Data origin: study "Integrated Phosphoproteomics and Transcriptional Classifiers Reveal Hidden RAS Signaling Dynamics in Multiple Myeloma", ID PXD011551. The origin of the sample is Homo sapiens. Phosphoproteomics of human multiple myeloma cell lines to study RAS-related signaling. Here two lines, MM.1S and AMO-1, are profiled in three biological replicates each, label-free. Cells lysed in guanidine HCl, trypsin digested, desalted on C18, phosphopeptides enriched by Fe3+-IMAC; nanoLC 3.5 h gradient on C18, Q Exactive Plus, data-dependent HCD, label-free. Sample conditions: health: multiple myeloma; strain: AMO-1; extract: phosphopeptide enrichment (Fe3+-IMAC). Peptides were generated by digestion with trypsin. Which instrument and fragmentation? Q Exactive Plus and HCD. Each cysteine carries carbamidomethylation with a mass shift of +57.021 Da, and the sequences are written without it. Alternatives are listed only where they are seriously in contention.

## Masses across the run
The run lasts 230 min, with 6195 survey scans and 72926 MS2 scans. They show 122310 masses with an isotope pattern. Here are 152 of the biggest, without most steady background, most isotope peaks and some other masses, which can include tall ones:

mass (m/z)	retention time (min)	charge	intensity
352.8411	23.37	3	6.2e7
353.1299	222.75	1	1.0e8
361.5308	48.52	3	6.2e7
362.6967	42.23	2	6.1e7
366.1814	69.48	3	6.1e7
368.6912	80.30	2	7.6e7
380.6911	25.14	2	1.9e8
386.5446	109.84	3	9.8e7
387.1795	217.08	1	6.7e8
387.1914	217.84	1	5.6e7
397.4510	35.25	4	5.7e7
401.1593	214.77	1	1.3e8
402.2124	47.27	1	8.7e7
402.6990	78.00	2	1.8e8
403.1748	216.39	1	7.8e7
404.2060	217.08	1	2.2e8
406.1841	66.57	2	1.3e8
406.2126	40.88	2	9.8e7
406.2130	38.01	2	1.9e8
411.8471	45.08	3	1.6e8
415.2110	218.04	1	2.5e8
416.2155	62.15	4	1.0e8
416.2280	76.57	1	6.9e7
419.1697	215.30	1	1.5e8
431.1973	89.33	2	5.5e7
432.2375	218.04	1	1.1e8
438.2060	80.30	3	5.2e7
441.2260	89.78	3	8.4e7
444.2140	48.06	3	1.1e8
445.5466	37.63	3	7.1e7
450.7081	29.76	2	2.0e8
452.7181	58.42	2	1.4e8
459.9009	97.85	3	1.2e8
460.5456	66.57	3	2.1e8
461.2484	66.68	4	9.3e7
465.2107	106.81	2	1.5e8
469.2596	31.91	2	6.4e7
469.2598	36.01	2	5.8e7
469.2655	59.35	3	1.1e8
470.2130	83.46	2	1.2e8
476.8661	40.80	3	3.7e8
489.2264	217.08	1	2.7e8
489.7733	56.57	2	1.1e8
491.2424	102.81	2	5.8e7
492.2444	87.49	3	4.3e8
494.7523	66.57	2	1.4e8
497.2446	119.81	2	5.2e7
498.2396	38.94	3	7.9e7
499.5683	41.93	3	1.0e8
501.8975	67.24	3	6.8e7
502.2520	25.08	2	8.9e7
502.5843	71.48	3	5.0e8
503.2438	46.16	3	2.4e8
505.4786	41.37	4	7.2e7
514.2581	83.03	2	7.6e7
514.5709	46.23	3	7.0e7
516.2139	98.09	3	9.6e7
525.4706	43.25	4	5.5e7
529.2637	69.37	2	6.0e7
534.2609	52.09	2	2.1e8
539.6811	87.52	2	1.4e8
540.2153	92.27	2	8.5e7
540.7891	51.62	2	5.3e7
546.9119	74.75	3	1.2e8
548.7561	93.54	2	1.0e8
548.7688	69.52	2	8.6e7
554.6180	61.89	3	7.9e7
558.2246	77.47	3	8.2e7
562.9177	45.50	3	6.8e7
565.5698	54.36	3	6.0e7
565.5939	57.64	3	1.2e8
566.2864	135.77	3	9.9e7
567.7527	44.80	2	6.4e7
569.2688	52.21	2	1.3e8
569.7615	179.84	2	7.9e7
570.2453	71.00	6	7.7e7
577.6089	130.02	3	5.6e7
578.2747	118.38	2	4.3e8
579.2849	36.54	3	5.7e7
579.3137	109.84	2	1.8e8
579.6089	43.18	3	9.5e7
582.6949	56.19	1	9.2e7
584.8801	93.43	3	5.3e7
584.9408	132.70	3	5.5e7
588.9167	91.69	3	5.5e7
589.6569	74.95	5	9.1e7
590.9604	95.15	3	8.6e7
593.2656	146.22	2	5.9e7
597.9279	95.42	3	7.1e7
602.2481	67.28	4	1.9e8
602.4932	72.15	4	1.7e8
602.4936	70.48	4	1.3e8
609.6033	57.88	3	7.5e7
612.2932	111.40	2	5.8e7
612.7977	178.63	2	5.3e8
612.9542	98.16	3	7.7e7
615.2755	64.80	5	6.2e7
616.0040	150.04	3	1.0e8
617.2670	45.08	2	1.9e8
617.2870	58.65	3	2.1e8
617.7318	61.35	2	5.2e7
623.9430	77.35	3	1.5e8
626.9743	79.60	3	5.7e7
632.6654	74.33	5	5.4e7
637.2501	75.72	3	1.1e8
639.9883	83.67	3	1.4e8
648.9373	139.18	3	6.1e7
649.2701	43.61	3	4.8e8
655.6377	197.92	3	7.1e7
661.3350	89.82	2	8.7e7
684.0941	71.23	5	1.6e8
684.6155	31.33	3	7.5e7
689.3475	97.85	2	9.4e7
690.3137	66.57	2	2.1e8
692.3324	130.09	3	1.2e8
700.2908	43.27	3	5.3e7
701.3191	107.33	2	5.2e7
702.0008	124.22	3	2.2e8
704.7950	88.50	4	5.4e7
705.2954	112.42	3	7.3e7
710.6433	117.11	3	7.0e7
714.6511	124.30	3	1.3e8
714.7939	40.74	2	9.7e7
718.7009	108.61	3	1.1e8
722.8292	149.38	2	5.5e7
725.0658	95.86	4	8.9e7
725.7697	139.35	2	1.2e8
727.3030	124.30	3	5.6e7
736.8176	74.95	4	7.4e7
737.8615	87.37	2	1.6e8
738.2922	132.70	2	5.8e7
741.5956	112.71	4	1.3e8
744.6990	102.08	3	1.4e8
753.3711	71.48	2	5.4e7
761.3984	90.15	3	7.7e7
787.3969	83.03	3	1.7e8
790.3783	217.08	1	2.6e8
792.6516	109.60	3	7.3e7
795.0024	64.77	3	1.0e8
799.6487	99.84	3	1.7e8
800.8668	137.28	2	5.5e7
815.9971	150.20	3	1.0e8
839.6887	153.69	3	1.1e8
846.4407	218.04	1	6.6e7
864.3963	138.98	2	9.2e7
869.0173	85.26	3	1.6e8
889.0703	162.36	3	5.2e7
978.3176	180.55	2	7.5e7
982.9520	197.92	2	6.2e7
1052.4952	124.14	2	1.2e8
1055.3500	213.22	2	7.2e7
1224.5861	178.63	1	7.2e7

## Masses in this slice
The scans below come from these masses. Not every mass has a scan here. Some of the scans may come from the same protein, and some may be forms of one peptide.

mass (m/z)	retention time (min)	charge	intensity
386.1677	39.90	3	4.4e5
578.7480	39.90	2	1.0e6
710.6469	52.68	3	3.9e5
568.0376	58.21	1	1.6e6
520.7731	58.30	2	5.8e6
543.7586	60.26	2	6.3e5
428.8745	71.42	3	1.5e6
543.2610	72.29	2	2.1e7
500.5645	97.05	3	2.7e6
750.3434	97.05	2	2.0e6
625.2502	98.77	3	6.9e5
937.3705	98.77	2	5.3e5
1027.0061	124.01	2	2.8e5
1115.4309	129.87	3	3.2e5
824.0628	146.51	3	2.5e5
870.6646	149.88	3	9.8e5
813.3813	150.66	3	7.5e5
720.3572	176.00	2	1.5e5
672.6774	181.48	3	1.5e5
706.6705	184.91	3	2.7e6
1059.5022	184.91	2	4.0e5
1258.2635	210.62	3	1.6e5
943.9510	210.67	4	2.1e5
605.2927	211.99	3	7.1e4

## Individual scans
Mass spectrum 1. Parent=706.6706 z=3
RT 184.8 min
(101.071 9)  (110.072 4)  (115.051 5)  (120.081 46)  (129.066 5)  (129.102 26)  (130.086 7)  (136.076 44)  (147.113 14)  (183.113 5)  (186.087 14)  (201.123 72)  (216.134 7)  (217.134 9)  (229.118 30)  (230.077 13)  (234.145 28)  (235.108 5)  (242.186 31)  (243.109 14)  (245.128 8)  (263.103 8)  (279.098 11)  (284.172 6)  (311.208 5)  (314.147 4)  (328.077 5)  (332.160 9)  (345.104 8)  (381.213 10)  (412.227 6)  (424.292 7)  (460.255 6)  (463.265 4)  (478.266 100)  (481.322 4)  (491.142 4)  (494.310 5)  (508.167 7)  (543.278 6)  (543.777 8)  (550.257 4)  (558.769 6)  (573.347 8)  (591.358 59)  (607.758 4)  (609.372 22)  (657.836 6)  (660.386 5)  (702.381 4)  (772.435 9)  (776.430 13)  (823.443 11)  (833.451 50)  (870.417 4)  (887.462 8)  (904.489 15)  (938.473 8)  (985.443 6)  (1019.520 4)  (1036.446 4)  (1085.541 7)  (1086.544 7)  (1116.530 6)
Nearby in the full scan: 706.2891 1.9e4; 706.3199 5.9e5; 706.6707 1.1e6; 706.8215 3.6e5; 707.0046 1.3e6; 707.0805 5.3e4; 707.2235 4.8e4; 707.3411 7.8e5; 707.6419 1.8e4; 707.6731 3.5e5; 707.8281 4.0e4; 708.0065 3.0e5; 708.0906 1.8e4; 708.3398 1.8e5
Assignments: 147.113 -> y1 +K, 234.145 -> y2 +S, 381.213 -> y3 +F, 478.266 -> y4 +P, 776.430 -> y7 +GQL, 833.451 -> y8 +G, 904.489 -> y9 +A, 1019.520 -> y10 +D, 242.186 -> b2 +KL, 870.417 -> b7, 985.443 -> b8 +D, 607.758 -> b10^2 +ND, 129.102 -> y1-H2O, 130.086 -> y1-NH3, 216.134 -> y2-H2O, 460.255 -> y4-H2O, 702.381 -> y6-NH3, 311.208 -> b3-H3PO4, 424.292 -> b4-H3PO4, 609.372 -> b6-H3PO4, 772.435 -> b7-H3PO4, 887.462 -> b8-H3PO4, 1116.530 -> b10-H3PO4, 558.769 -> b10-H3PO4^2, 115.051 -> GG internal, 129.066 -> AG internal, 186.087 -> GQ internal, 217.134 -> PF-CO internal, 230.077 -> DN internal, 235.108 -> FS internal, 243.109 -> GGQ internal, 245.128 -> PF internal, 279.098 -> YD internal, 314.147 -> AGGQ internal, 332.160 -> PFS internal, 345.104 -> DND internal, 508.167 -> YDND internal, 101.071 -> Q immonium, 120.081 -> F immonium, 136.076 -> Y immonium
Likeliest peptide: KLS[Phospho]LGQYDNDAGGQLPFSK
Confidence: 99%
Lower-ranked matches: none in contention
Protein: Tensin-3 (TNS3, Q68CZ2)

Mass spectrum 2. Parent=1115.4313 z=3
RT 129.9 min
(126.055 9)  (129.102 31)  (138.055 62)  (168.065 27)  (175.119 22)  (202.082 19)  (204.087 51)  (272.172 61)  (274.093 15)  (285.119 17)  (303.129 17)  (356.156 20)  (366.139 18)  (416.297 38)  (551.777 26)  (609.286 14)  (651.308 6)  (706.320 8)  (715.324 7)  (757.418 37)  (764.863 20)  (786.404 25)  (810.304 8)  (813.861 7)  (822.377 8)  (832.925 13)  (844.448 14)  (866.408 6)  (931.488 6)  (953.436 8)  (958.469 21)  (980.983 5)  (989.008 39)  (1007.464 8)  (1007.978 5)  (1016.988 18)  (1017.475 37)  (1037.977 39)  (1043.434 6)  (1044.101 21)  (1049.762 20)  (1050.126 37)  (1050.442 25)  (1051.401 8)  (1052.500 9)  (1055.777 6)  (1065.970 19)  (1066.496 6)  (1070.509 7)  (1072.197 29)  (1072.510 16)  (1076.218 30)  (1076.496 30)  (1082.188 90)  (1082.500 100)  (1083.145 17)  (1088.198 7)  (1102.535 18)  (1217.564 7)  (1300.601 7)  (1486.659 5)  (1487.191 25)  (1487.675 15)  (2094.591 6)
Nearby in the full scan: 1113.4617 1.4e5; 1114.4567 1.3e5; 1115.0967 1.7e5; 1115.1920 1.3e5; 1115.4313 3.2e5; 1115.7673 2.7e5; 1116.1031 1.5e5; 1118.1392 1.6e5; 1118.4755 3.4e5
Assignments: 416.297 -> y3 +LRK, 757.418 -> y6 +PED, 844.448 -> y7 +S, 1102.535 -> y10 +SGN, 551.777 -> y10^2, 1217.564 -> y11 +D, 609.286 -> y11^2, 813.861 -> y14^2 +VET[Phospho], 202.082 -> b2 +SN, 303.129 -> b3 +T, 129.102 -> y1-H2O, 1300.601 -> y12-H3PO4, 715.324 -> y13-H3PO4^2, 764.863 -> y14-H3PO4^2, 822.377 -> y15-H3PO4^2, 285.119 -> b3-H2O, 356.156 -> b4-H2O, 810.304 -> b15-H3PO4^2
Likeliest peptide: SNTACDGDKES[Phospho]EVEDVET[Phospho]DSGNSPEDLRK via the M+1 peak
Confidence: 85%
Lower-ranked matches: other (15%)
Protein: Mesoderm induction early response protein 3 (MIER3, Q7Z3K6)

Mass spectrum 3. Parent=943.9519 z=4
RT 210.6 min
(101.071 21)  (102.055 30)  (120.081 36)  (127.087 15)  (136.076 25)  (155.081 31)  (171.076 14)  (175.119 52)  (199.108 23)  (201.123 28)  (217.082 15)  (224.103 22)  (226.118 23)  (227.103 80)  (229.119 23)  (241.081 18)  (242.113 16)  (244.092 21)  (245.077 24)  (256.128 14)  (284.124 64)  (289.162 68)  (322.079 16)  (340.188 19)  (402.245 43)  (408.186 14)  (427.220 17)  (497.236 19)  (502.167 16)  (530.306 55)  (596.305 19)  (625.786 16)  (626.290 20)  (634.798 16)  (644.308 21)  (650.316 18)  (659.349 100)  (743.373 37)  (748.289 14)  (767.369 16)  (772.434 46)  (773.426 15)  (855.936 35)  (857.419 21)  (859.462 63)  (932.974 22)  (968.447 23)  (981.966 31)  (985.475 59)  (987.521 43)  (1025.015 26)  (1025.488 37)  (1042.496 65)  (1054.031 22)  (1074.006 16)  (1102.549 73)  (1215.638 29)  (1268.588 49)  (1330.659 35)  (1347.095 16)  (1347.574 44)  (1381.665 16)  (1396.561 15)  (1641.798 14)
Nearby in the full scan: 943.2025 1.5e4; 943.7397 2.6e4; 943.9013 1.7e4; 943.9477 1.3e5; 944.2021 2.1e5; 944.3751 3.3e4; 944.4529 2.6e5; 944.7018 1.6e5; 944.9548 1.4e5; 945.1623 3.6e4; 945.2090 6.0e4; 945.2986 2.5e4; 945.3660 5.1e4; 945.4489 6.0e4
Assignments: 175.119 -> y1 +R, 289.162 -> y2 +N, 402.245 -> y3 +L, 530.306 -> y4 +Q, 659.349 -> y5 +E, 772.434 -> y6 +I, 859.462 -> y7 +S, 987.521 -> y8 +Q, 1102.549 -> y9 +D, 1215.638 -> y10 +I, 1330.659 -> y11 +D, 981.966 -> y17^2, 1025.488 -> y18^2 +S, 1074.006 -> y19^2 +P, 644.308 -> b6, 743.373 -> b7 +V, 857.419 -> b8 +N, 985.475 -> b10 +GA, 1042.496 -> b11 +G, 1268.588 -> b13 +PE, 1381.665 -> b14 +L, 855.936 -> y15-H3PO4^2, 932.974 -> y17-H3PO4^2, 1025.015 -> y19-H3PO4^2, 626.290 -> b6-H2O, 968.447 -> b10-NH3, 127.087 -> PG-CO internal, 155.081 -> PG internal, 199.108 -> PT internal, 201.123 -> LS internal, 224.103 -> GPS-H2O internal, 226.118 -> AGP internal, 227.103 -> PE internal, 229.119 -> LD internal, 242.113 -> GPS internal, 244.092 -> DQ internal, 256.128 -> TGP internal, 284.124 -> GPE internal, 322.079 -> PGS[Phospho] internal, 340.188 -> PEL internal, 427.220 -> PELS internal, 497.236 -> PGDQV internal, 596.305 -> PGDQVV internal, 101.071 -> Q immonium, 102.055 -> E immonium, 120.081 -> F immonium
Likeliest peptide: FPGDQVVNGAGPELSTGPSPGS[Phospho]PTLDIDQSIEQLNR
Confidence: 85%
Lower-ranked matches: FPGDQVVNGAGPELSTGPSPGSPT[Phospho]LDIDQSIEQLNR (15%)
Protein: Tensin-3 (TNS3, Q68CZ2)

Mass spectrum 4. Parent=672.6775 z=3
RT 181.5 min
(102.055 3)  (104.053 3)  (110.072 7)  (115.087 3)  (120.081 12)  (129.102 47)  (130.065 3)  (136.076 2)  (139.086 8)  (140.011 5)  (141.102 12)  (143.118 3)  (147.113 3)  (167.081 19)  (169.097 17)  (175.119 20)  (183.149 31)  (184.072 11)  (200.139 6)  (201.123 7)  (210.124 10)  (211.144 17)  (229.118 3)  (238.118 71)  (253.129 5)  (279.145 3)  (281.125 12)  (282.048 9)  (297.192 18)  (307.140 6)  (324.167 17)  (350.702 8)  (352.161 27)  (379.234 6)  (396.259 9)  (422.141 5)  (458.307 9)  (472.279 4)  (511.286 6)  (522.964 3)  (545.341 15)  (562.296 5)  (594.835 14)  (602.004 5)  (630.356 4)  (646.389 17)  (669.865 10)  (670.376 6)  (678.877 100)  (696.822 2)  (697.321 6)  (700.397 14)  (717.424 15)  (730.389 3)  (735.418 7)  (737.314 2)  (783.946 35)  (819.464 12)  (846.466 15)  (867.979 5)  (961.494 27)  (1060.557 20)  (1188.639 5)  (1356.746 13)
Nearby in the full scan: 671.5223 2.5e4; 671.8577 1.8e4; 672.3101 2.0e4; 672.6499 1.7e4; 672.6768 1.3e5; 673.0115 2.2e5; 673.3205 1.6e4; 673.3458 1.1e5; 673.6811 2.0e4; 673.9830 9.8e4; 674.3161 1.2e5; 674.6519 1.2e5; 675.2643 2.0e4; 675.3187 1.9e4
Assignments: 175.119 -> y1 +R, 458.307 -> y4 +GLI, 545.341 -> y5 +S, 646.389 -> y6 +T, 717.424 -> y7 +A, 846.466 -> y8 +E, 961.494 -> y9 +D, 1060.557 -> y10 +V, 594.835 -> y11^2 +K, 630.356 -> y12^2 +A, 1356.746 -> y13 +P, 678.877 -> y13^2, 735.418 -> y14^2 +L, 783.946 -> y15^2 +P, 819.464 -> y16^2 +A, 282.048 -> b3 +GGS[Phospho], 700.397 -> y7-NH3, 350.702 -> y7-NH3^2, 184.072 -> b3-H3PO4, 281.125 -> b4-H3PO4, 352.161 -> b5-H3PO4, 562.296 -> b7-H3PO4, 730.389 -> b9-H3PO4, 141.102 -> PA-CO internal, 169.097 -> PA internal, 183.149 -> PL-CO internal, 200.139 -> AK internal, 211.144 -> PL internal, 297.192 -> PAK internal, 379.234 -> PAPL internal, 396.259 -> PAKV internal, 511.286 -> PAKVD internal, 102.055 -> E immonium
Likeliest peptide: GGS[Phospho]PAPLPAKVDEATSGLIR
Confidence: 99%
Lower-ranked matches: none in contention
Protein: BRD4-interacting chromatin-remodeling complex-associated protein (BICRA, Q9NZM4)

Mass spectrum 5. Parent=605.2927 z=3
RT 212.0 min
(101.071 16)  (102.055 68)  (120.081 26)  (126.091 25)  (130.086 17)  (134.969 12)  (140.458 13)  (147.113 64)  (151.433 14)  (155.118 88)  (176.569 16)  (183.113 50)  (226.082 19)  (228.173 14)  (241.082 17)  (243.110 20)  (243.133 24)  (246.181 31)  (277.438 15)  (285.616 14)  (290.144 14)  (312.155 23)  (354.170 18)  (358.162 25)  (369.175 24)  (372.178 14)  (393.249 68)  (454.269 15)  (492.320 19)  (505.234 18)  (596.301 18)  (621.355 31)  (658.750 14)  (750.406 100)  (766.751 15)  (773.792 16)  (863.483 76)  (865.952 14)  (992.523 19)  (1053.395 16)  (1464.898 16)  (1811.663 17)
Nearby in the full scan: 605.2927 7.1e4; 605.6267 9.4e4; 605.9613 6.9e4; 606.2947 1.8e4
Assignments: 147.113 -> y1 +K, 246.181 -> y2 +V, 393.249 -> y3 +F, 492.320 -> y4 +V, 621.355 -> y5 +E, 750.406 -> y6 +E, 863.483 -> y7 +L, 992.523 -> y8 +E, 130.086 -> y1-NH3, 228.173 -> y2-H2O, 183.113 -> b2-H3PO4, 312.155 -> b3-H3PO4, 369.175 -> b4-H3PO4, 596.301 -> b6-H3PO4, 243.110 -> NQ internal, 243.133 -> LE internal, 358.162 -> EEV internal, 372.178 -> ELE internal, 101.071 -> Q immonium, 102.055 -> E immonium, 120.081 -> F immonium
Likeliest peptide: S[Phospho]LEGLNQELEEVFVK
Confidence: 99%
Lower-ranked matches: none in contention
Protein: Protein FAM117A (FAM117A, Q9C073)

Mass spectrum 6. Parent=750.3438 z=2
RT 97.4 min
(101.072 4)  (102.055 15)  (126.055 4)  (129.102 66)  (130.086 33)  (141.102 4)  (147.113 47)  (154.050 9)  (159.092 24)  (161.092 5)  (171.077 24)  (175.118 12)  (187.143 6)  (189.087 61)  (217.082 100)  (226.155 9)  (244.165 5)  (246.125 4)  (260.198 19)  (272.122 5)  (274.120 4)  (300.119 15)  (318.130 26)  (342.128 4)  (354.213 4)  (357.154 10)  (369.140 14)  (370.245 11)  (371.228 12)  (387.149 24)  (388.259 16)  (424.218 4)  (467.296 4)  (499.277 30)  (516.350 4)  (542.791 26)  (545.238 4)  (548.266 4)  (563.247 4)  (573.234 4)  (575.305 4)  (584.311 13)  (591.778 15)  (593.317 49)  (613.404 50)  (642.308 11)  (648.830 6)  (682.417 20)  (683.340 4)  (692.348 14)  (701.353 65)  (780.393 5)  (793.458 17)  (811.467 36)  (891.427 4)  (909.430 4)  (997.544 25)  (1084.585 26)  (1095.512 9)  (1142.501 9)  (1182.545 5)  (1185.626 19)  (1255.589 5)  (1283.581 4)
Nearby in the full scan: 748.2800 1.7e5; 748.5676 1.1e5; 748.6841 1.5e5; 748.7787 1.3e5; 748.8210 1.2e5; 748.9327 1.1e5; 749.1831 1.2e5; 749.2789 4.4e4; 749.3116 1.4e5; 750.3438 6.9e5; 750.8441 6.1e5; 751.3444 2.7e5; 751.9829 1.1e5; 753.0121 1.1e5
Assignments: 147.113 -> y1 +K, 260.198 -> y2 +I, 388.259 -> y3 +Q, 516.350 -> y4 +K, 613.404 -> y5 +P, 780.393 -> y6 +S[Phospho], 909.430 -> y7 +E, 1095.512 -> y8 +W, 548.266 -> y8^2, 1182.545 -> y9 +S, 591.778 -> y9^2, 1283.581 -> y10 +T, 642.308 -> y10^2, 217.082 -> b2 +SE, 318.130 -> b3 +T, 129.102 -> y1-H2O, 130.086 -> y1-NH3, 370.245 -> y3-H2O, 371.228 -> y3-NH3, 682.417 -> y6-H3PO4, 811.467 -> y7-H3PO4, 891.427 -> y7-H2O, 997.544 -> y8-H3PO4, 499.277 -> y8-H3PO4^2, 1084.585 -> y9-H3PO4, 542.791 -> y9-H3PO4^2, 1185.626 -> y10-H3PO4, 593.317 -> y10-H3PO4^2, 300.119 -> b3-H2O, 387.149 -> b4-H2O, 573.234 -> b5-H2O, 1142.501 -> b10-H3PO4, 1255.589 -> b11-H3PO4, 189.087 -> a2, 701.353 -> precursor-H3PO4^2, 226.155 -> PK internal, 246.125 -> SW-CO internal, 274.120 -> SW internal, 354.213 -> PKQ internal, 467.296 -> PKQI internal, 101.072 -> Q immonium, 102.055 -> E immonium, 159.092 -> W immonium
Likeliest peptide: SETSWES[Phospho]PKQIK
Confidence: 99%
Lower-ranked matches: none in contention
Protein: Protein LYRIC (MTDH, Q86UE4)

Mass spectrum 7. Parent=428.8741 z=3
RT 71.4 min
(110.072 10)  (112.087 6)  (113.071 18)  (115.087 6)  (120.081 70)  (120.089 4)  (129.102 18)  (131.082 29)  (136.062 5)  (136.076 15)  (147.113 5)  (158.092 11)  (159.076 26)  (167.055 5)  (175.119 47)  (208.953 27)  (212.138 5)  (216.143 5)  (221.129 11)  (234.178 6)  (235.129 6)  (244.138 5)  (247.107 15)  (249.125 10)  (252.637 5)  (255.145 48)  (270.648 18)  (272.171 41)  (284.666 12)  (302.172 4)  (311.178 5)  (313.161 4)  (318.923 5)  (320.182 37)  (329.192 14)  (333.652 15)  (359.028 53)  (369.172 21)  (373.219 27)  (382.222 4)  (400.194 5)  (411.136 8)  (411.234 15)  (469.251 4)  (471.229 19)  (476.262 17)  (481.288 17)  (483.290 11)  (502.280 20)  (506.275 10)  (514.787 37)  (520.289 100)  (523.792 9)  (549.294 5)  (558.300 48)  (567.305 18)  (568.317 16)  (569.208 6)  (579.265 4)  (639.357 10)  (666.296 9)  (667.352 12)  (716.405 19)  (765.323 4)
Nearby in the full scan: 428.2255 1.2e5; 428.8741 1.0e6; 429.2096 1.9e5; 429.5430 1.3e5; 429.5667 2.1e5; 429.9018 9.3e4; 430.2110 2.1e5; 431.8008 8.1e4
Assignments: 175.119 -> y1 +R, 272.171 -> y2 +P, 373.219 -> y3 +T, 520.289 -> y4 +F, 716.405 -> y6 +PV, 159.076 -> b2 +AS, 569.208 -> b5 +SRS[Phospho], 765.323 -> b7 +PV, 158.092 -> y1-NH3, 255.145 -> y2-NH3, 502.280 -> y4-H2O, 514.787 -> y9-H3PO4^2, 558.300 -> y10-H3PO4^2, 471.229 -> b5-H3PO4, 667.352 -> b7-H3PO4, 131.082 -> a2, 221.129 -> FT-CO internal, 244.138 -> SR internal, 249.125 -> FT internal, 411.136 -> SRS[Phospho] internal, 112.087 -> R-NH3 immonium, 120.081 -> F immonium
Likeliest peptide: ASSRS[Phospho]PVFTPR
Confidence: 70%
Lower-ranked matches: ASS[Phospho]RSPVFTPR (30%)
Protein: Isoform 3 of Guanine nucleotide exchange factor VAV2 (VAV2, P52735-3)

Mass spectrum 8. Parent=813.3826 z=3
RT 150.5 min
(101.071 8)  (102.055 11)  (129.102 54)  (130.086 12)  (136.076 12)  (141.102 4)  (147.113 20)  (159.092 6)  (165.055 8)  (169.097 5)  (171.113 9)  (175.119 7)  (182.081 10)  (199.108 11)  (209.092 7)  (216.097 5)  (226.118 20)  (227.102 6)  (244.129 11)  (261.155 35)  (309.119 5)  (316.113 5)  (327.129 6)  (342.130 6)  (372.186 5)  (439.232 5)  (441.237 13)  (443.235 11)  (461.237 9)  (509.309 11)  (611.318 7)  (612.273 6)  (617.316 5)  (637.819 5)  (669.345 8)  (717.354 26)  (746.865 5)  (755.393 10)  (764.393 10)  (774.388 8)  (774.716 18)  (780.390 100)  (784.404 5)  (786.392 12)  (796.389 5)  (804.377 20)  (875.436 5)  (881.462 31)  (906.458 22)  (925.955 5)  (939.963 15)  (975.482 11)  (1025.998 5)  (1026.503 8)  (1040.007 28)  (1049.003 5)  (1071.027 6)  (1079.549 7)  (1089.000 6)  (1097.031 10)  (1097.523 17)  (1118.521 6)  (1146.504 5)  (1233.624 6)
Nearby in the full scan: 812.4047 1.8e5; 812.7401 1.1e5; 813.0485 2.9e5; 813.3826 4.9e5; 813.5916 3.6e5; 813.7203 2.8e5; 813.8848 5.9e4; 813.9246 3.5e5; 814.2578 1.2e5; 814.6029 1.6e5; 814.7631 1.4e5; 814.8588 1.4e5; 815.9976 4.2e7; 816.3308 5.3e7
Assignments: 147.113 -> y1 +K, 261.155 -> y2 +N, 461.237 -> y4 +AE, 611.318 -> y11^2, 717.354 -> y13^2 +PD, 199.108 -> b2 +PT, 669.345 -> b6, 1089.000 -> b20^2, 129.102 -> y1-H2O, 130.086 -> y1-NH3, 244.129 -> y2-NH3, 372.186 -> y3-H2O, 1071.027 -> y20-H3PO4^2, 906.458 -> b9-H3PO4, 637.819 -> b12-H3PO4^2, 875.436 -> b17-H3PO4^2, 939.963 -> b18-H3PO4^2, 975.482 -> b19-H3PO4^2, 1040.007 -> b20-H3PO4^2, 1097.031 -> b21-H3PO4^2, 171.113 -> a2, 780.390 -> precursor-H3PO4^3, 141.102 -> PA-CO internal, 169.097 -> PA internal, 102.055 -> E immonium, 159.092 -> W immonium
Likeliest peptide: PTWGARPAS[Phospho]PDRFAVSAEAENK via the M+1 peak
Confidence: 98%
Lower-ranked matches: none in contention
Protein: Protein KHNYN (KHNYN, O15037)

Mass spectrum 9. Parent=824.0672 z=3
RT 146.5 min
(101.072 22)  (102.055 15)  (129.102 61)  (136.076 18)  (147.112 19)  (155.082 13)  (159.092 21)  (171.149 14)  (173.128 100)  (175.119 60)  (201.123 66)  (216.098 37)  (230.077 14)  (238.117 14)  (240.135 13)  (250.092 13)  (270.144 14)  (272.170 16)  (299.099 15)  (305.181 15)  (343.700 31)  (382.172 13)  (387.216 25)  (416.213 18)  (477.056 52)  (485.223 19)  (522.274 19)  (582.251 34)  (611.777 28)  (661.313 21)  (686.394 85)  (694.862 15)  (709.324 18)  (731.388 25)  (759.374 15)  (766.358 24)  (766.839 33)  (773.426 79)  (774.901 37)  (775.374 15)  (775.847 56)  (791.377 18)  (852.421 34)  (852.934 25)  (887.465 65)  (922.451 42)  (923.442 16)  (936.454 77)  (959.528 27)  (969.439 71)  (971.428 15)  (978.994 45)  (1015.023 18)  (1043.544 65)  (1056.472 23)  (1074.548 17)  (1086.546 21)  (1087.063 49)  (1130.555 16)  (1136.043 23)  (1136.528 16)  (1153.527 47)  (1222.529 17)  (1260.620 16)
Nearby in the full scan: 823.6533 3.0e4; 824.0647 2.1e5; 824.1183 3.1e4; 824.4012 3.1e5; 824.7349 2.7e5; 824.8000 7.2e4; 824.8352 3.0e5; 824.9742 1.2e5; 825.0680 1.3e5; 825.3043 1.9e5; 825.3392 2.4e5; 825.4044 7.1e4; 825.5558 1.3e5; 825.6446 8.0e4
Assignments: 175.119 -> y1 +R, 686.394 -> y7, 343.700 -> y7^2, 773.426 -> y8 +S, 387.216 -> y8^2, 971.428 -> y18^2, 201.123 -> b2 +LS, 416.213 -> b4 +SQ, 1130.555 -> b11, 922.451 -> y18-H3PO4^2, 978.994 -> y19-H3PO4^2, 1086.546 -> y21-H3PO4^2, 270.144 -> b3-H2O, 173.128 -> a2, 216.098 -> SAG internal, 101.072 -> Q immonium, 102.055 -> E immonium, 159.092 -> W immonium
Likeliest peptide: LSSQISAGEEKWN[Deamidated]S[Phospho]VSPASAGKR
Confidence: 55%
Lower-ranked matches: LSSQIS[Phospho]AGEEKWNSVSPASAGKR via the M+1 peak (25%); LSSQISAGEEKWNS[Phospho]VSPASAGKR via the M+1 peak (5%); other (15%)
Protein: Protein LYRIC (MTDH, Q86UE4)

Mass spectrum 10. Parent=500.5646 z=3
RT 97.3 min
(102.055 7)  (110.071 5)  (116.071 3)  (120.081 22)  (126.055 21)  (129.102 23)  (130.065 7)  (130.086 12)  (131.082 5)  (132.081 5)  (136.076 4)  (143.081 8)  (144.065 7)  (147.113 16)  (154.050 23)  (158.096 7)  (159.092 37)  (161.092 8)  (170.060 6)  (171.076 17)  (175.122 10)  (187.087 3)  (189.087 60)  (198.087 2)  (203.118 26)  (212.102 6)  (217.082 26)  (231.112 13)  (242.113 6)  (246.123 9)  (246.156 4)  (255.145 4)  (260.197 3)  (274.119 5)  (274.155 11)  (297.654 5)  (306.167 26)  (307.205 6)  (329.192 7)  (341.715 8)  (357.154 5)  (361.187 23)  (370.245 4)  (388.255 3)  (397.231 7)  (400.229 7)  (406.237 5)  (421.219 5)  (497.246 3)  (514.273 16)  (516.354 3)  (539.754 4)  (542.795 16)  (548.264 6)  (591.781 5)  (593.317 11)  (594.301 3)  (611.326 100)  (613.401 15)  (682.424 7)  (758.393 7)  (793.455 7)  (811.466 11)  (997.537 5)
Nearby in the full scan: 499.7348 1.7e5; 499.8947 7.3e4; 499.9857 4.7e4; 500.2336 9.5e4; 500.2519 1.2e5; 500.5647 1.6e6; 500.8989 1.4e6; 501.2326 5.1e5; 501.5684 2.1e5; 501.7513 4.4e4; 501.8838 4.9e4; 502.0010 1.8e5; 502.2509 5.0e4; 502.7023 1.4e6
The same neutral mass as scan 6, in a different charge state and at about the same time. Shared peaks include that scan's b2, y1, y2, y3, y4, y5, y8^2 and y9^2.
Assignments: 147.113 -> y1 +K, 260.197 -> y2 +I, 388.255 -> y3 +Q, 516.354 -> y4 +K, 613.401 -> y5 +P, 307.205 -> y5^2, 548.264 -> y8^2 +WES[Phospho], 591.781 -> y9^2 +S, 217.082 -> b2 +SE, 129.102 -> y1-H2O, 130.086 -> y1-NH3, 370.245 -> y3-H2O, 682.424 -> y6-H3PO4, 341.715 -> y6-H3PO4^2, 811.466 -> y7-H3PO4, 406.237 -> y7-H3PO4^2, 997.537 -> y8-H3PO4, 539.754 -> y8-NH3^2, 542.795 -> y9-H3PO4^2, 593.317 -> y10-H3PO4^2, 189.087 -> a2, 102.055 -> E immonium, 159.092 -> W immonium
Likeliest peptide: SETSWES[Phospho]PKQIK
Confidence: 99%
Lower-ranked matches: none in contention
Protein: Protein LYRIC (MTDH, Q86UE4)

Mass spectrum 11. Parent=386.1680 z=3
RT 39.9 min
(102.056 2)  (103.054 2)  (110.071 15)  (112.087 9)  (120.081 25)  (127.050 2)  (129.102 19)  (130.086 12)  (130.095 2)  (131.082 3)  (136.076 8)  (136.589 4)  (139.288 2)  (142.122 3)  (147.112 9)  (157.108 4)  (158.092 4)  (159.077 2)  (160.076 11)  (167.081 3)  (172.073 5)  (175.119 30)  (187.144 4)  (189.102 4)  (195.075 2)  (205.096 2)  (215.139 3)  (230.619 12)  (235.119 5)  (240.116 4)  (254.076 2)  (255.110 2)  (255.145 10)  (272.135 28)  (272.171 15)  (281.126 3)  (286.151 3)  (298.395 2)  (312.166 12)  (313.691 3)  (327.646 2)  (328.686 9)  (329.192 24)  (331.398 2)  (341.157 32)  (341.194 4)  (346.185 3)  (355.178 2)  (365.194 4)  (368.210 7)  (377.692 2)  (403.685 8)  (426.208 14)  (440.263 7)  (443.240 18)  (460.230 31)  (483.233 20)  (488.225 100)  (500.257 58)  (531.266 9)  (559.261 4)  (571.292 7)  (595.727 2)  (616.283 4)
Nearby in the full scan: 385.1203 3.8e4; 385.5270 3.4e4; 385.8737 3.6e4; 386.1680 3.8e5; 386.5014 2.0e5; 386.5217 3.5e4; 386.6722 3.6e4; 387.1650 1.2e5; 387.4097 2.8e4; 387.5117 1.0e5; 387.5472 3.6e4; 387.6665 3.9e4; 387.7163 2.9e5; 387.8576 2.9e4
Assignments: 175.119 -> y1 +R, 272.171 -> y2 +P, 136.589 -> y2^2, 329.192 -> y3 +G, 443.240 -> y4 +N, 500.257 -> y5 +G, 571.292 -> y6 +A, 286.151 -> y6^2, 272.135 -> b2 +RD, 157.108 -> y1-H2O, 158.092 -> y1-NH3, 255.145 -> y2-NH3, 312.166 -> y3-NH3, 426.208 -> y4-NH3, 483.233 -> y5-NH3, 255.110 -> b2-NH3, 341.157 -> b3-H3PO4, 488.225 -> b4-H3PO4, 559.261 -> b5-H3PO4, 616.283 -> b6-H3PO4, 172.073 -> GN internal, 112.087 -> R-NH3 immonium, 120.081 -> F immonium
Likeliest peptide: RDS[Phospho]FAGNGPR
Confidence: 99%
Lower-ranked matches: none in contention
Protein: Tumor necrosis factor receptor superfamily member 11A (TNFRSF11A, Q9Y6Q6)

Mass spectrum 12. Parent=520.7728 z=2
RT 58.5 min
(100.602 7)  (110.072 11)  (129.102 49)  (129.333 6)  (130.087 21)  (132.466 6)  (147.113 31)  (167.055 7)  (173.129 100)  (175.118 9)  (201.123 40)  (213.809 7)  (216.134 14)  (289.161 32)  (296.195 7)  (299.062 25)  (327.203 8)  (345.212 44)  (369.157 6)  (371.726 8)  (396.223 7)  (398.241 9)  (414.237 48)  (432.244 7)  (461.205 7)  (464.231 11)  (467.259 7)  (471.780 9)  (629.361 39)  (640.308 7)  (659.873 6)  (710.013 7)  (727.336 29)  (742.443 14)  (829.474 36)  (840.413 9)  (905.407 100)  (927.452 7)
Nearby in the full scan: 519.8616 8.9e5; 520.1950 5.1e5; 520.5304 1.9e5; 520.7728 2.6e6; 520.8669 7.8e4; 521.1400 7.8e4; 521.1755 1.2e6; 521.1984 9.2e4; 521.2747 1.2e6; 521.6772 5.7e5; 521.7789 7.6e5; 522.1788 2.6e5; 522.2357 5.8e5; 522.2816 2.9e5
Assignments: 147.113 -> y1 +K, 345.212 -> y3 +PT, 640.308 -> y5 +KS[Phospho], 727.336 -> y6 +S, 840.413 -> y7 +L, 927.452 -> y8 +S, 464.231 -> y8^2, 201.123 -> b2 +IS, 129.102 -> y1-H2O, 130.087 -> y1-NH3, 327.203 -> y3-H2O, 414.237 -> y4-H3PO4, 629.361 -> y6-H3PO4, 742.443 -> y7-H3PO4, 371.726 -> y7-H3PO4^2, 829.474 -> y8-H3PO4, 296.195 -> b3-H2O, 173.129 -> a2, 471.780 -> precursor-H3PO4^2, 216.134 -> SK internal
Likeliest peptide: ISLSKS[Phospho]PTK
Confidence: 95%
Lower-ranked matches: ISLS[Phospho]KSPTK (5%)
Protein: DBIRD complex subunit ZNF326 (ZNF326, Q5BKZ1)

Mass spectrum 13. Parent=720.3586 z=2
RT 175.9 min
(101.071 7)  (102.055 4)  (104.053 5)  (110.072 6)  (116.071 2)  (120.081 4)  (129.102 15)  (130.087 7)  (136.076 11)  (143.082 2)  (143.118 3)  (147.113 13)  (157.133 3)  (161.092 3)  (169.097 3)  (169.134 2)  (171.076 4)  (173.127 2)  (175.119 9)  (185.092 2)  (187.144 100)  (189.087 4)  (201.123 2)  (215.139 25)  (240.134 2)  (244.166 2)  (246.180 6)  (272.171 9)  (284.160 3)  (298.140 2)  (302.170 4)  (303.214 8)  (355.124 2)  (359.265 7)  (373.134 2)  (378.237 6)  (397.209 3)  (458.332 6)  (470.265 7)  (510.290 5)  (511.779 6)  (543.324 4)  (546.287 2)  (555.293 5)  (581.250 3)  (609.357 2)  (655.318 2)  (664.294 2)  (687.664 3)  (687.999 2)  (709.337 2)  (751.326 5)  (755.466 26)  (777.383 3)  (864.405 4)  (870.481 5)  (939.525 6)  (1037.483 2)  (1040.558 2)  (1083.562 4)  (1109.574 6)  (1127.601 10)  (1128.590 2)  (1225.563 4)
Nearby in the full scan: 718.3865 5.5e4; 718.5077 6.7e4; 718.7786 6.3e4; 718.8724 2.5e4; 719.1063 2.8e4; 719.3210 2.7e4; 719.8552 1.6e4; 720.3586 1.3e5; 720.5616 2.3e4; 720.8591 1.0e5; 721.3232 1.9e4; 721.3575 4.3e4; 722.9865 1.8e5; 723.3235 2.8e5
Assignments: 147.113 -> y1 +K, 246.180 -> y2 +V, 359.265 -> y3 +L, 458.332 -> y4 +V, 755.466 -> y7 +PAE, 378.237 -> y7^2, 870.481 -> y8 +D, 1037.483 -> y9 +S[Phospho], 1225.563 -> y11 +ST, 215.139 -> b2 +TI, 302.170 -> b3 +S, 129.102 -> y1-H2O, 130.087 -> y1-NH3, 939.525 -> y9-H3PO4, 470.265 -> y9-H3PO4^2, 1040.558 -> y10-H3PO4, 1127.601 -> y11-H3PO4, 284.160 -> b3-H2O, 187.144 -> a2, 161.092 -> ST-CO internal, 169.097 -> PA internal, 171.076 -> ST-H2O internal, 173.127 -> IS-CO internal, 189.087 -> ST internal, 201.123 -> IS internal, 298.140 -> PAE internal, 397.209 -> PAEV internal, 510.290 -> PAEVL internal, 609.357 -> PAEVLV internal, 102.055 -> E immonium
Likeliest peptide: TISTS[Phospho]DPAEVLVK
Confidence: 98%
Lower-ranked matches: none in contention
Protein: Protein LYRIC (MTDH, Q86UE4)

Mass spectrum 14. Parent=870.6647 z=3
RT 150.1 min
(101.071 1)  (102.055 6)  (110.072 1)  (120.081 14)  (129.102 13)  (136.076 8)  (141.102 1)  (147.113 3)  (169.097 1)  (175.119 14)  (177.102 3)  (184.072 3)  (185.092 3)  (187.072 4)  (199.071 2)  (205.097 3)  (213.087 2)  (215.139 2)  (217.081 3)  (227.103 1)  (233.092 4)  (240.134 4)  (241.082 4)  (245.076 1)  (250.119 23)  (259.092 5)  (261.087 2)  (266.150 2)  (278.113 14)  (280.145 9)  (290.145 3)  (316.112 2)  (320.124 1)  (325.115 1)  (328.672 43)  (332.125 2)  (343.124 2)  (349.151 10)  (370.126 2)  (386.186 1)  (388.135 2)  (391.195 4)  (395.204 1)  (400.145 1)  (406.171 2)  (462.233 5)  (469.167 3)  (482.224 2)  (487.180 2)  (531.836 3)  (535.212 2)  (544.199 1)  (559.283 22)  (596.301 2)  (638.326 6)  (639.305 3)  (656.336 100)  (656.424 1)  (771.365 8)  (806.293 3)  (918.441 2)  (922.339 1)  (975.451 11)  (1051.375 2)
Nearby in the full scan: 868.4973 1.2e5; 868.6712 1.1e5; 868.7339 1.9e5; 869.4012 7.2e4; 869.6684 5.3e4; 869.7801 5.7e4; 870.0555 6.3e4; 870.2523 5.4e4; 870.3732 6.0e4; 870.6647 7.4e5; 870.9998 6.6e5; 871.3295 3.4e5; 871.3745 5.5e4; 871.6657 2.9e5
Assignments: 175.119 -> y1 +R, 290.145 -> y2 +D, 391.195 -> y3 +T, 462.233 -> y4 +A, 559.283 -> y5 +P, 280.145 -> y5^2, 656.336 -> y6 +P, 328.672 -> y6^2, 771.365 -> y7 +D, 386.186 -> y7^2, 918.441 -> y8 +F, 975.451 -> y9 +G, 278.113 -> b2 +NY, 349.151 -> b3 +A, 406.171 -> b4 +G, 535.212 -> b5 +E, 922.339 -> b8 +EEE, 1051.375 -> b9 +E, 638.326 -> y6-H2O, 639.305 -> y6-NH3, 261.087 -> b2-NH3, 332.125 -> b3-NH3, 250.119 -> a2, 141.102 -> PA-CO internal, 169.097 -> PA internal, 177.102 -> GF-CO internal, 185.092 -> DP-CO internal, 187.072 -> GE internal, 199.071 -> TD-H2O internal, 205.097 -> GF internal, 213.087 -> DP internal, 217.081 -> TD internal, 241.082 -> EE-H2O internal, 259.092 -> EE internal, 266.150 -> PPA internal, 316.112 -> GEE internal, 320.124 -> GFD internal, 370.126 -> EEE-H2O internal, 388.135 -> EEE internal, 482.224 -> PPATD internal, 102.055 -> E immonium, 120.081 -> F immonium, 136.076 -> Y immonium
Likeliest peptide: NYAGEEEEEGSGSS[Phospho]EGFDPPATDR
Confidence: 45%
Lower-ranked matches: NYAGEEEEEGSGS[Phospho]SEGFDPPATDR (30%); NYAGEEEEEGS[Phospho]GSSEGFDPPATDR (25%)
Protein: Y-box-binding protein 3 (YBX3, P16989)

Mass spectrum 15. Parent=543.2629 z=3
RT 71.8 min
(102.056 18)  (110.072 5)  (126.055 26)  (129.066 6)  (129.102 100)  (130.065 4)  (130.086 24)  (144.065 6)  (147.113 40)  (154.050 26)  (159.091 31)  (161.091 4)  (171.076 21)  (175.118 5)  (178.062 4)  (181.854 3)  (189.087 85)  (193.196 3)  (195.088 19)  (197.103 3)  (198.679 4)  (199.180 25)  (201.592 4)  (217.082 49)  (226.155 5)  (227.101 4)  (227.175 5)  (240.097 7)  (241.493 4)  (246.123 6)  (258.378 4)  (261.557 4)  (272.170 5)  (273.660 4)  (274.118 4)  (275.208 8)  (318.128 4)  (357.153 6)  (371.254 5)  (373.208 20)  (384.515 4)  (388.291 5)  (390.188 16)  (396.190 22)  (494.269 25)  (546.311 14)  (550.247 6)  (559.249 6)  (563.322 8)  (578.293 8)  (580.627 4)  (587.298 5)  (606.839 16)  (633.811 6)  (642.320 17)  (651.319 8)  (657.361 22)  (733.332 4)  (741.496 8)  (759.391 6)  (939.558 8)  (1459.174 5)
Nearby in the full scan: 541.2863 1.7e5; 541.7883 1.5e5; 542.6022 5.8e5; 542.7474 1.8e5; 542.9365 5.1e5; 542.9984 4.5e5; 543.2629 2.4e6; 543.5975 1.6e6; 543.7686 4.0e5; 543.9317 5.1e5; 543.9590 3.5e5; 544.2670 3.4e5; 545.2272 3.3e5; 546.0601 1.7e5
Relative to scan 6, this peptide measures about 128.09 Da heavier. Shared peaks include that scan's b2, b3 and y1. Moved by the same mass: scan 6's y2 to 388.291 (y3 here), y5 to 741.496 (y6 here).
Assignments: 147.113 -> y1 +K, 275.208 -> y2 +K, 388.291 -> y3 +I, 741.496 -> y6 +PKQ, 371.254 -> y6^2, 217.082 -> b2 +SE, 318.128 -> b3 +T, 129.102 -> y1-H2O, 130.086 -> y1-NH3, 939.558 -> y8-H3PO4, 563.322 -> y9-H3PO4^2, 606.839 -> y10-H3PO4^2, 657.361 -> y11-H3PO4^2, 189.087 -> a2, 102.056 -> E immonium, 159.091 -> W immonium
Likeliest peptide: SETSWES[Phospho]PKQIKK
Confidence: 98%
Lower-ranked matches: none in contention
Protein: Protein LYRIC (MTDH, Q86UE4)

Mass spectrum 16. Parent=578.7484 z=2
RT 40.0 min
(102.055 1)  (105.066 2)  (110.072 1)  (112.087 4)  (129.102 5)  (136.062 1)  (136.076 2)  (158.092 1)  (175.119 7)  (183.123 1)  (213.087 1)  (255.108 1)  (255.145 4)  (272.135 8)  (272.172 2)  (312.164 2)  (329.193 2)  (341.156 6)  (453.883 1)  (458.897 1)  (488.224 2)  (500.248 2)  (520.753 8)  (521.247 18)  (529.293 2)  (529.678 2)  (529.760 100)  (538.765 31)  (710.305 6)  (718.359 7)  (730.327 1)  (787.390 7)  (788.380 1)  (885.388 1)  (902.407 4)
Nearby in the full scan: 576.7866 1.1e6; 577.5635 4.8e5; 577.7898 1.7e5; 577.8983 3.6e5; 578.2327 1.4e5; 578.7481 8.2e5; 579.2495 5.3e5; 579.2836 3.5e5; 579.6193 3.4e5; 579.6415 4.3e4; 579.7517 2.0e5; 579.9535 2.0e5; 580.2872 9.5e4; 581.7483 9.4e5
The same neutral mass as scan 11, in a different charge state and at about the same time. The peaks in common include scan 11's b2, y1, y2 and y3.
Assignments: 175.119 -> y1 +R, 272.172 -> y2 +P, 329.193 -> y3 +G, 718.359 -> y7, 272.135 -> b2 +RD, 158.092 -> y1-NH3, 255.145 -> y2-NH3, 312.164 -> y3-NH3, 787.390 -> y8-H3PO4, 902.407 -> y9-H3PO4, 255.108 -> b2-NH3, 341.156 -> b3-H3PO4, 488.224 -> b4-H3PO4, 730.327 -> b7-H3PO4, 529.760 -> precursor-H3PO4^2, 112.087 -> R-NH3 immonium
Likeliest peptide: RDS[Phospho]FAGNGPR
Confidence: 99%
Lower-ranked matches: none in contention
Protein: Tumor necrosis factor receptor superfamily member 11A (TNFRSF11A, Q9Y6Q6)

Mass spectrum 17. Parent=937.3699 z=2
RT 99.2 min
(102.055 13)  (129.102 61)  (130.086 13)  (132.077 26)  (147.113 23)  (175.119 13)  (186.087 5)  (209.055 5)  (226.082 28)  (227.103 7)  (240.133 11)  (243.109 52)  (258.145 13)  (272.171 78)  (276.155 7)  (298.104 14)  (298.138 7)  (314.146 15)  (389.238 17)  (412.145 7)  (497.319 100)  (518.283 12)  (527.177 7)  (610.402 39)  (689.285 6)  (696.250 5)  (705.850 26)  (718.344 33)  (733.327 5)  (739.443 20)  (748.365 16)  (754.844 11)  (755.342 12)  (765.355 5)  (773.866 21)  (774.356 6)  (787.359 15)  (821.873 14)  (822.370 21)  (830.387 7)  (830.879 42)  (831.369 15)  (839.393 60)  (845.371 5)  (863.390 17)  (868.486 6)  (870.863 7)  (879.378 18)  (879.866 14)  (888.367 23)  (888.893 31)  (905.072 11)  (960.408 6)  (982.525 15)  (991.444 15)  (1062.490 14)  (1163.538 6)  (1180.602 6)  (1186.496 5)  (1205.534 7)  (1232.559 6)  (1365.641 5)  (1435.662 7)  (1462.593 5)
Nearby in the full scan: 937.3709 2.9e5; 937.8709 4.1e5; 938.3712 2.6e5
Assignments: 147.113 -> y1 +K, 276.155 -> y2 +E, 389.238 -> y3 +L, 518.283 -> y4 +E, 748.365 -> y6 +TE, 863.390 -> y7 +D, 991.444 -> y8 +Q, 1062.490 -> y9 +A, 1163.538 -> y10 +T, 186.087 -> b2 +QG, 129.102 -> y1-H2O, 130.086 -> y1-NH3, 258.145 -> y2-H2O, 1232.559 -> y11-H3PO4, 298.104 -> b3-NH3, 412.145 -> b4-H2O, 527.177 -> b5-NH3, 888.367 -> precursor-H3PO4^2, 102.055 -> E immonium
Likeliest peptide: QGEDNS[Phospho]TAQDTEELEK
Confidence: 98%
Lower-ranked matches: none in contention
Protein: Protein LYRIC (MTDH, Q86UE4)

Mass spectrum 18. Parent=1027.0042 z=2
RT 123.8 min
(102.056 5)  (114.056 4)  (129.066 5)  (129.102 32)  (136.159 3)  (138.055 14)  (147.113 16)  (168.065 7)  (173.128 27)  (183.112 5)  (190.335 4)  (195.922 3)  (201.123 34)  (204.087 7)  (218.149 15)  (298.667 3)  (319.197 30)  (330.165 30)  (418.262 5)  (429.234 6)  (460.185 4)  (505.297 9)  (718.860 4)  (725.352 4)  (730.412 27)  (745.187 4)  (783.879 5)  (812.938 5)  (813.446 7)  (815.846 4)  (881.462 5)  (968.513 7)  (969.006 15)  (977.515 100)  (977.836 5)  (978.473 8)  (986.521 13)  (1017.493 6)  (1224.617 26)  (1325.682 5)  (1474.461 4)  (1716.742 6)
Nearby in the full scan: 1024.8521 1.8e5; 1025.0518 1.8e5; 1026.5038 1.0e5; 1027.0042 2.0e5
Assignments: 147.113 -> y1 +K, 218.149 -> y2 +A, 319.197 -> y3 +T, 418.262 -> y4 +V, 505.297 -> y5 +S, 730.412 -> y7 +PQ, 201.123 -> b2 +TV, 330.165 -> b3 +E, 429.234 -> b4 +V, 129.102 -> y1-H2O, 813.446 -> y8-H3PO4, 812.938 -> y16-H3PO4^2, 183.112 -> b2-H2O, 1224.617 -> b12-H3PO4, 173.128 -> a2, 977.515 -> precursor-H3PO4^2, 1017.493 -> precursor-H2O^2, 102.056 -> E immonium
Likeliest peptide: TVEVAEGEAVRT[Phospho]PQSVTAK via the M+1 peak
Confidence: 98%
Lower-ranked matches: none in contention
Protein: Protein LYRIC (MTDH, Q86UE4)

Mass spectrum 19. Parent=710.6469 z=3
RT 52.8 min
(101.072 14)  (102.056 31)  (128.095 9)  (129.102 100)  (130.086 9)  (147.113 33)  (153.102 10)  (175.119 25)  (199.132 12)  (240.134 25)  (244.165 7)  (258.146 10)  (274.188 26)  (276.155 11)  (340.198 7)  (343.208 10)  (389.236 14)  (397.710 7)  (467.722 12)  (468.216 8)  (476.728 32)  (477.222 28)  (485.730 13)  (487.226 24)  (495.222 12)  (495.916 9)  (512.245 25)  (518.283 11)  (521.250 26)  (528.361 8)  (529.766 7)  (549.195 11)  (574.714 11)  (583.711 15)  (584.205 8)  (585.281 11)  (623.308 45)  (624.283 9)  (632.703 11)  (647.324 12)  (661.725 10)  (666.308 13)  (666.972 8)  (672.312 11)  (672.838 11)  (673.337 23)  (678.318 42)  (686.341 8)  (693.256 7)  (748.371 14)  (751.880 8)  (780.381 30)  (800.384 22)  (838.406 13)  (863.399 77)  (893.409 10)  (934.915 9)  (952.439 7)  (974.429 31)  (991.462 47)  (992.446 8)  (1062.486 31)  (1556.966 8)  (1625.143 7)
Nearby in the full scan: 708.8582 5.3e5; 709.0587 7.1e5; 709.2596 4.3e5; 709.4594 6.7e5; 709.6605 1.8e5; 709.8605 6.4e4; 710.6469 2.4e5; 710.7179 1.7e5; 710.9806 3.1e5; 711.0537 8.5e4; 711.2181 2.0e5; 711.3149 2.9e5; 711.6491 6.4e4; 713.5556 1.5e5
Against scan 17, this peptide measures about 256.19 Da heavier. The peaks in common include that scan's y1, y2, y3, y4, y6, y7, y8 and y9.
Assignments: 147.113 -> y1 +K, 276.155 -> y2 +E, 389.236 -> y3 +L, 518.283 -> y4 +E, 647.324 -> y5 +E, 748.371 -> y6 +T, 863.399 -> y7 +D, 991.462 -> y8 +Q, 1062.486 -> y9 +A, 129.102 -> b2^2 +KK, 686.341 -> b6, 800.384 -> b7 +N, 130.086 -> y1-NH3, 258.146 -> y2-H2O, 974.429 -> y8-NH3, 487.226 -> y8-H2O^2, 952.439 -> y17-H3PO4^2, 485.730 -> b9-H3PO4^2, 521.250 -> b10-H3PO4^2, 585.281 -> b11-H3PO4^2, 101.072 -> Q immonium, 102.056 -> E immonium
Likeliest peptide: KKQGEDNS[Phospho]TAQDTEELEK
Confidence: 90%
Lower-ranked matches: KKQGEDNST[Phospho]AQDTEELEK (10%)
Protein: Protein LYRIC (MTDH, Q86UE4)

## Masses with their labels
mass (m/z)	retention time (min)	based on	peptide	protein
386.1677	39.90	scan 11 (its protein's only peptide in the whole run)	RDS[Phospho]FAGNGPR	TNFRSF11A (rests on one peptide)
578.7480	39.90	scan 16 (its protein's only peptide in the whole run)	RDS[Phospho]FAGNGPR	TNFRSF11A (rests on one peptide)
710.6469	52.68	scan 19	KKQGEDNS[Phospho]TAQDTEELEK (site uncertain)	MTDH
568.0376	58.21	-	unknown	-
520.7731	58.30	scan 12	ISLSKS[Phospho]PTK (site uncertain)	ZNF326
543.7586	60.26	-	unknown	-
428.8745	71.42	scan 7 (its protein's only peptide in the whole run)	ASSRS[Phospho]PVFTPR (site uncertain)	VAV2 (rests on one peptide)
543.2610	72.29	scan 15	SETSWES[Phospho]PKQIKK	MTDH
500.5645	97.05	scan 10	SETSWES[Phospho]PKQIK	MTDH
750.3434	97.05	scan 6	SETSWES[Phospho]PKQIK	MTDH
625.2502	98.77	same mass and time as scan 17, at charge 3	QGEDNS[Phospho]TAQDTEELEK	MTDH
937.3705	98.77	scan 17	QGEDNS[Phospho]TAQDTEELEK	MTDH
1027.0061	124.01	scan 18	TVEVAEGEAVRT[Phospho]PQSVTAK via the M+1 peak	MTDH
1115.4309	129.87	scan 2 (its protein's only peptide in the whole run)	SNTACDGDKES[Phospho]EVEDVET[Phospho]DSGNSPEDLRK via the M+1 peak	MIER3 (rests on one peptide)
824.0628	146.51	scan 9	LSSQISAGEEKWN[Deamidated]S[Phospho]VSPASAGKR (modification uncertain)	MTDH
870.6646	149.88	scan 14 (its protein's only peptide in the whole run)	NYAGEEEEEGSGSS[Phospho]EGFDPPATDR (site uncertain)	YBX3 (rests on one peptide)
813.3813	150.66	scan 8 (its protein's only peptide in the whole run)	PTWGARPAS[Phospho]PDRFAVSAEAENK via the M+1 peak	KHNYN (rests on one peptide)
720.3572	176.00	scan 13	TISTS[Phospho]DPAEVLVK	MTDH
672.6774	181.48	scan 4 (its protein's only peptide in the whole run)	GGS[Phospho]PAPLPAKVDEATSGLIR	BICRA (rests on one peptide)
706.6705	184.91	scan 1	KLS[Phospho]LGQYDNDAGGQLPFSK	TNS3
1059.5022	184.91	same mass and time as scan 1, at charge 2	KLS[Phospho]LGQYDNDAGGQLPFSK	TNS3
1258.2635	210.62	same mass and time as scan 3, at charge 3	FPGDQVVNGAGPELSTGPSPGS[Phospho]PTLDIDQSIEQLNR (site uncertain)	TNS3
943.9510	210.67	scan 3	FPGDQVVNGAGPELSTGPSPGS[Phospho]PTLDIDQSIEQLNR (site uncertain)	TNS3
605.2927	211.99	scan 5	S[Phospho]LEGLNQELEEVFVK	FAM117A

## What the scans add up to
- Scans 1 and 3: 2 peptides of Tensin-3 (TNS3, Q68CZ2). These scans cover residues 669-704 and 774-792 of its 1445 residues.
- Scans 6, 9, 10, 13, 15, 17, 18 and 19: 7 peptides of Protein LYRIC (MTDH, Q86UE4). These scans cover residues 132-150, 293-315, 450-467, 492-504 and 562-574 of its 582 residues.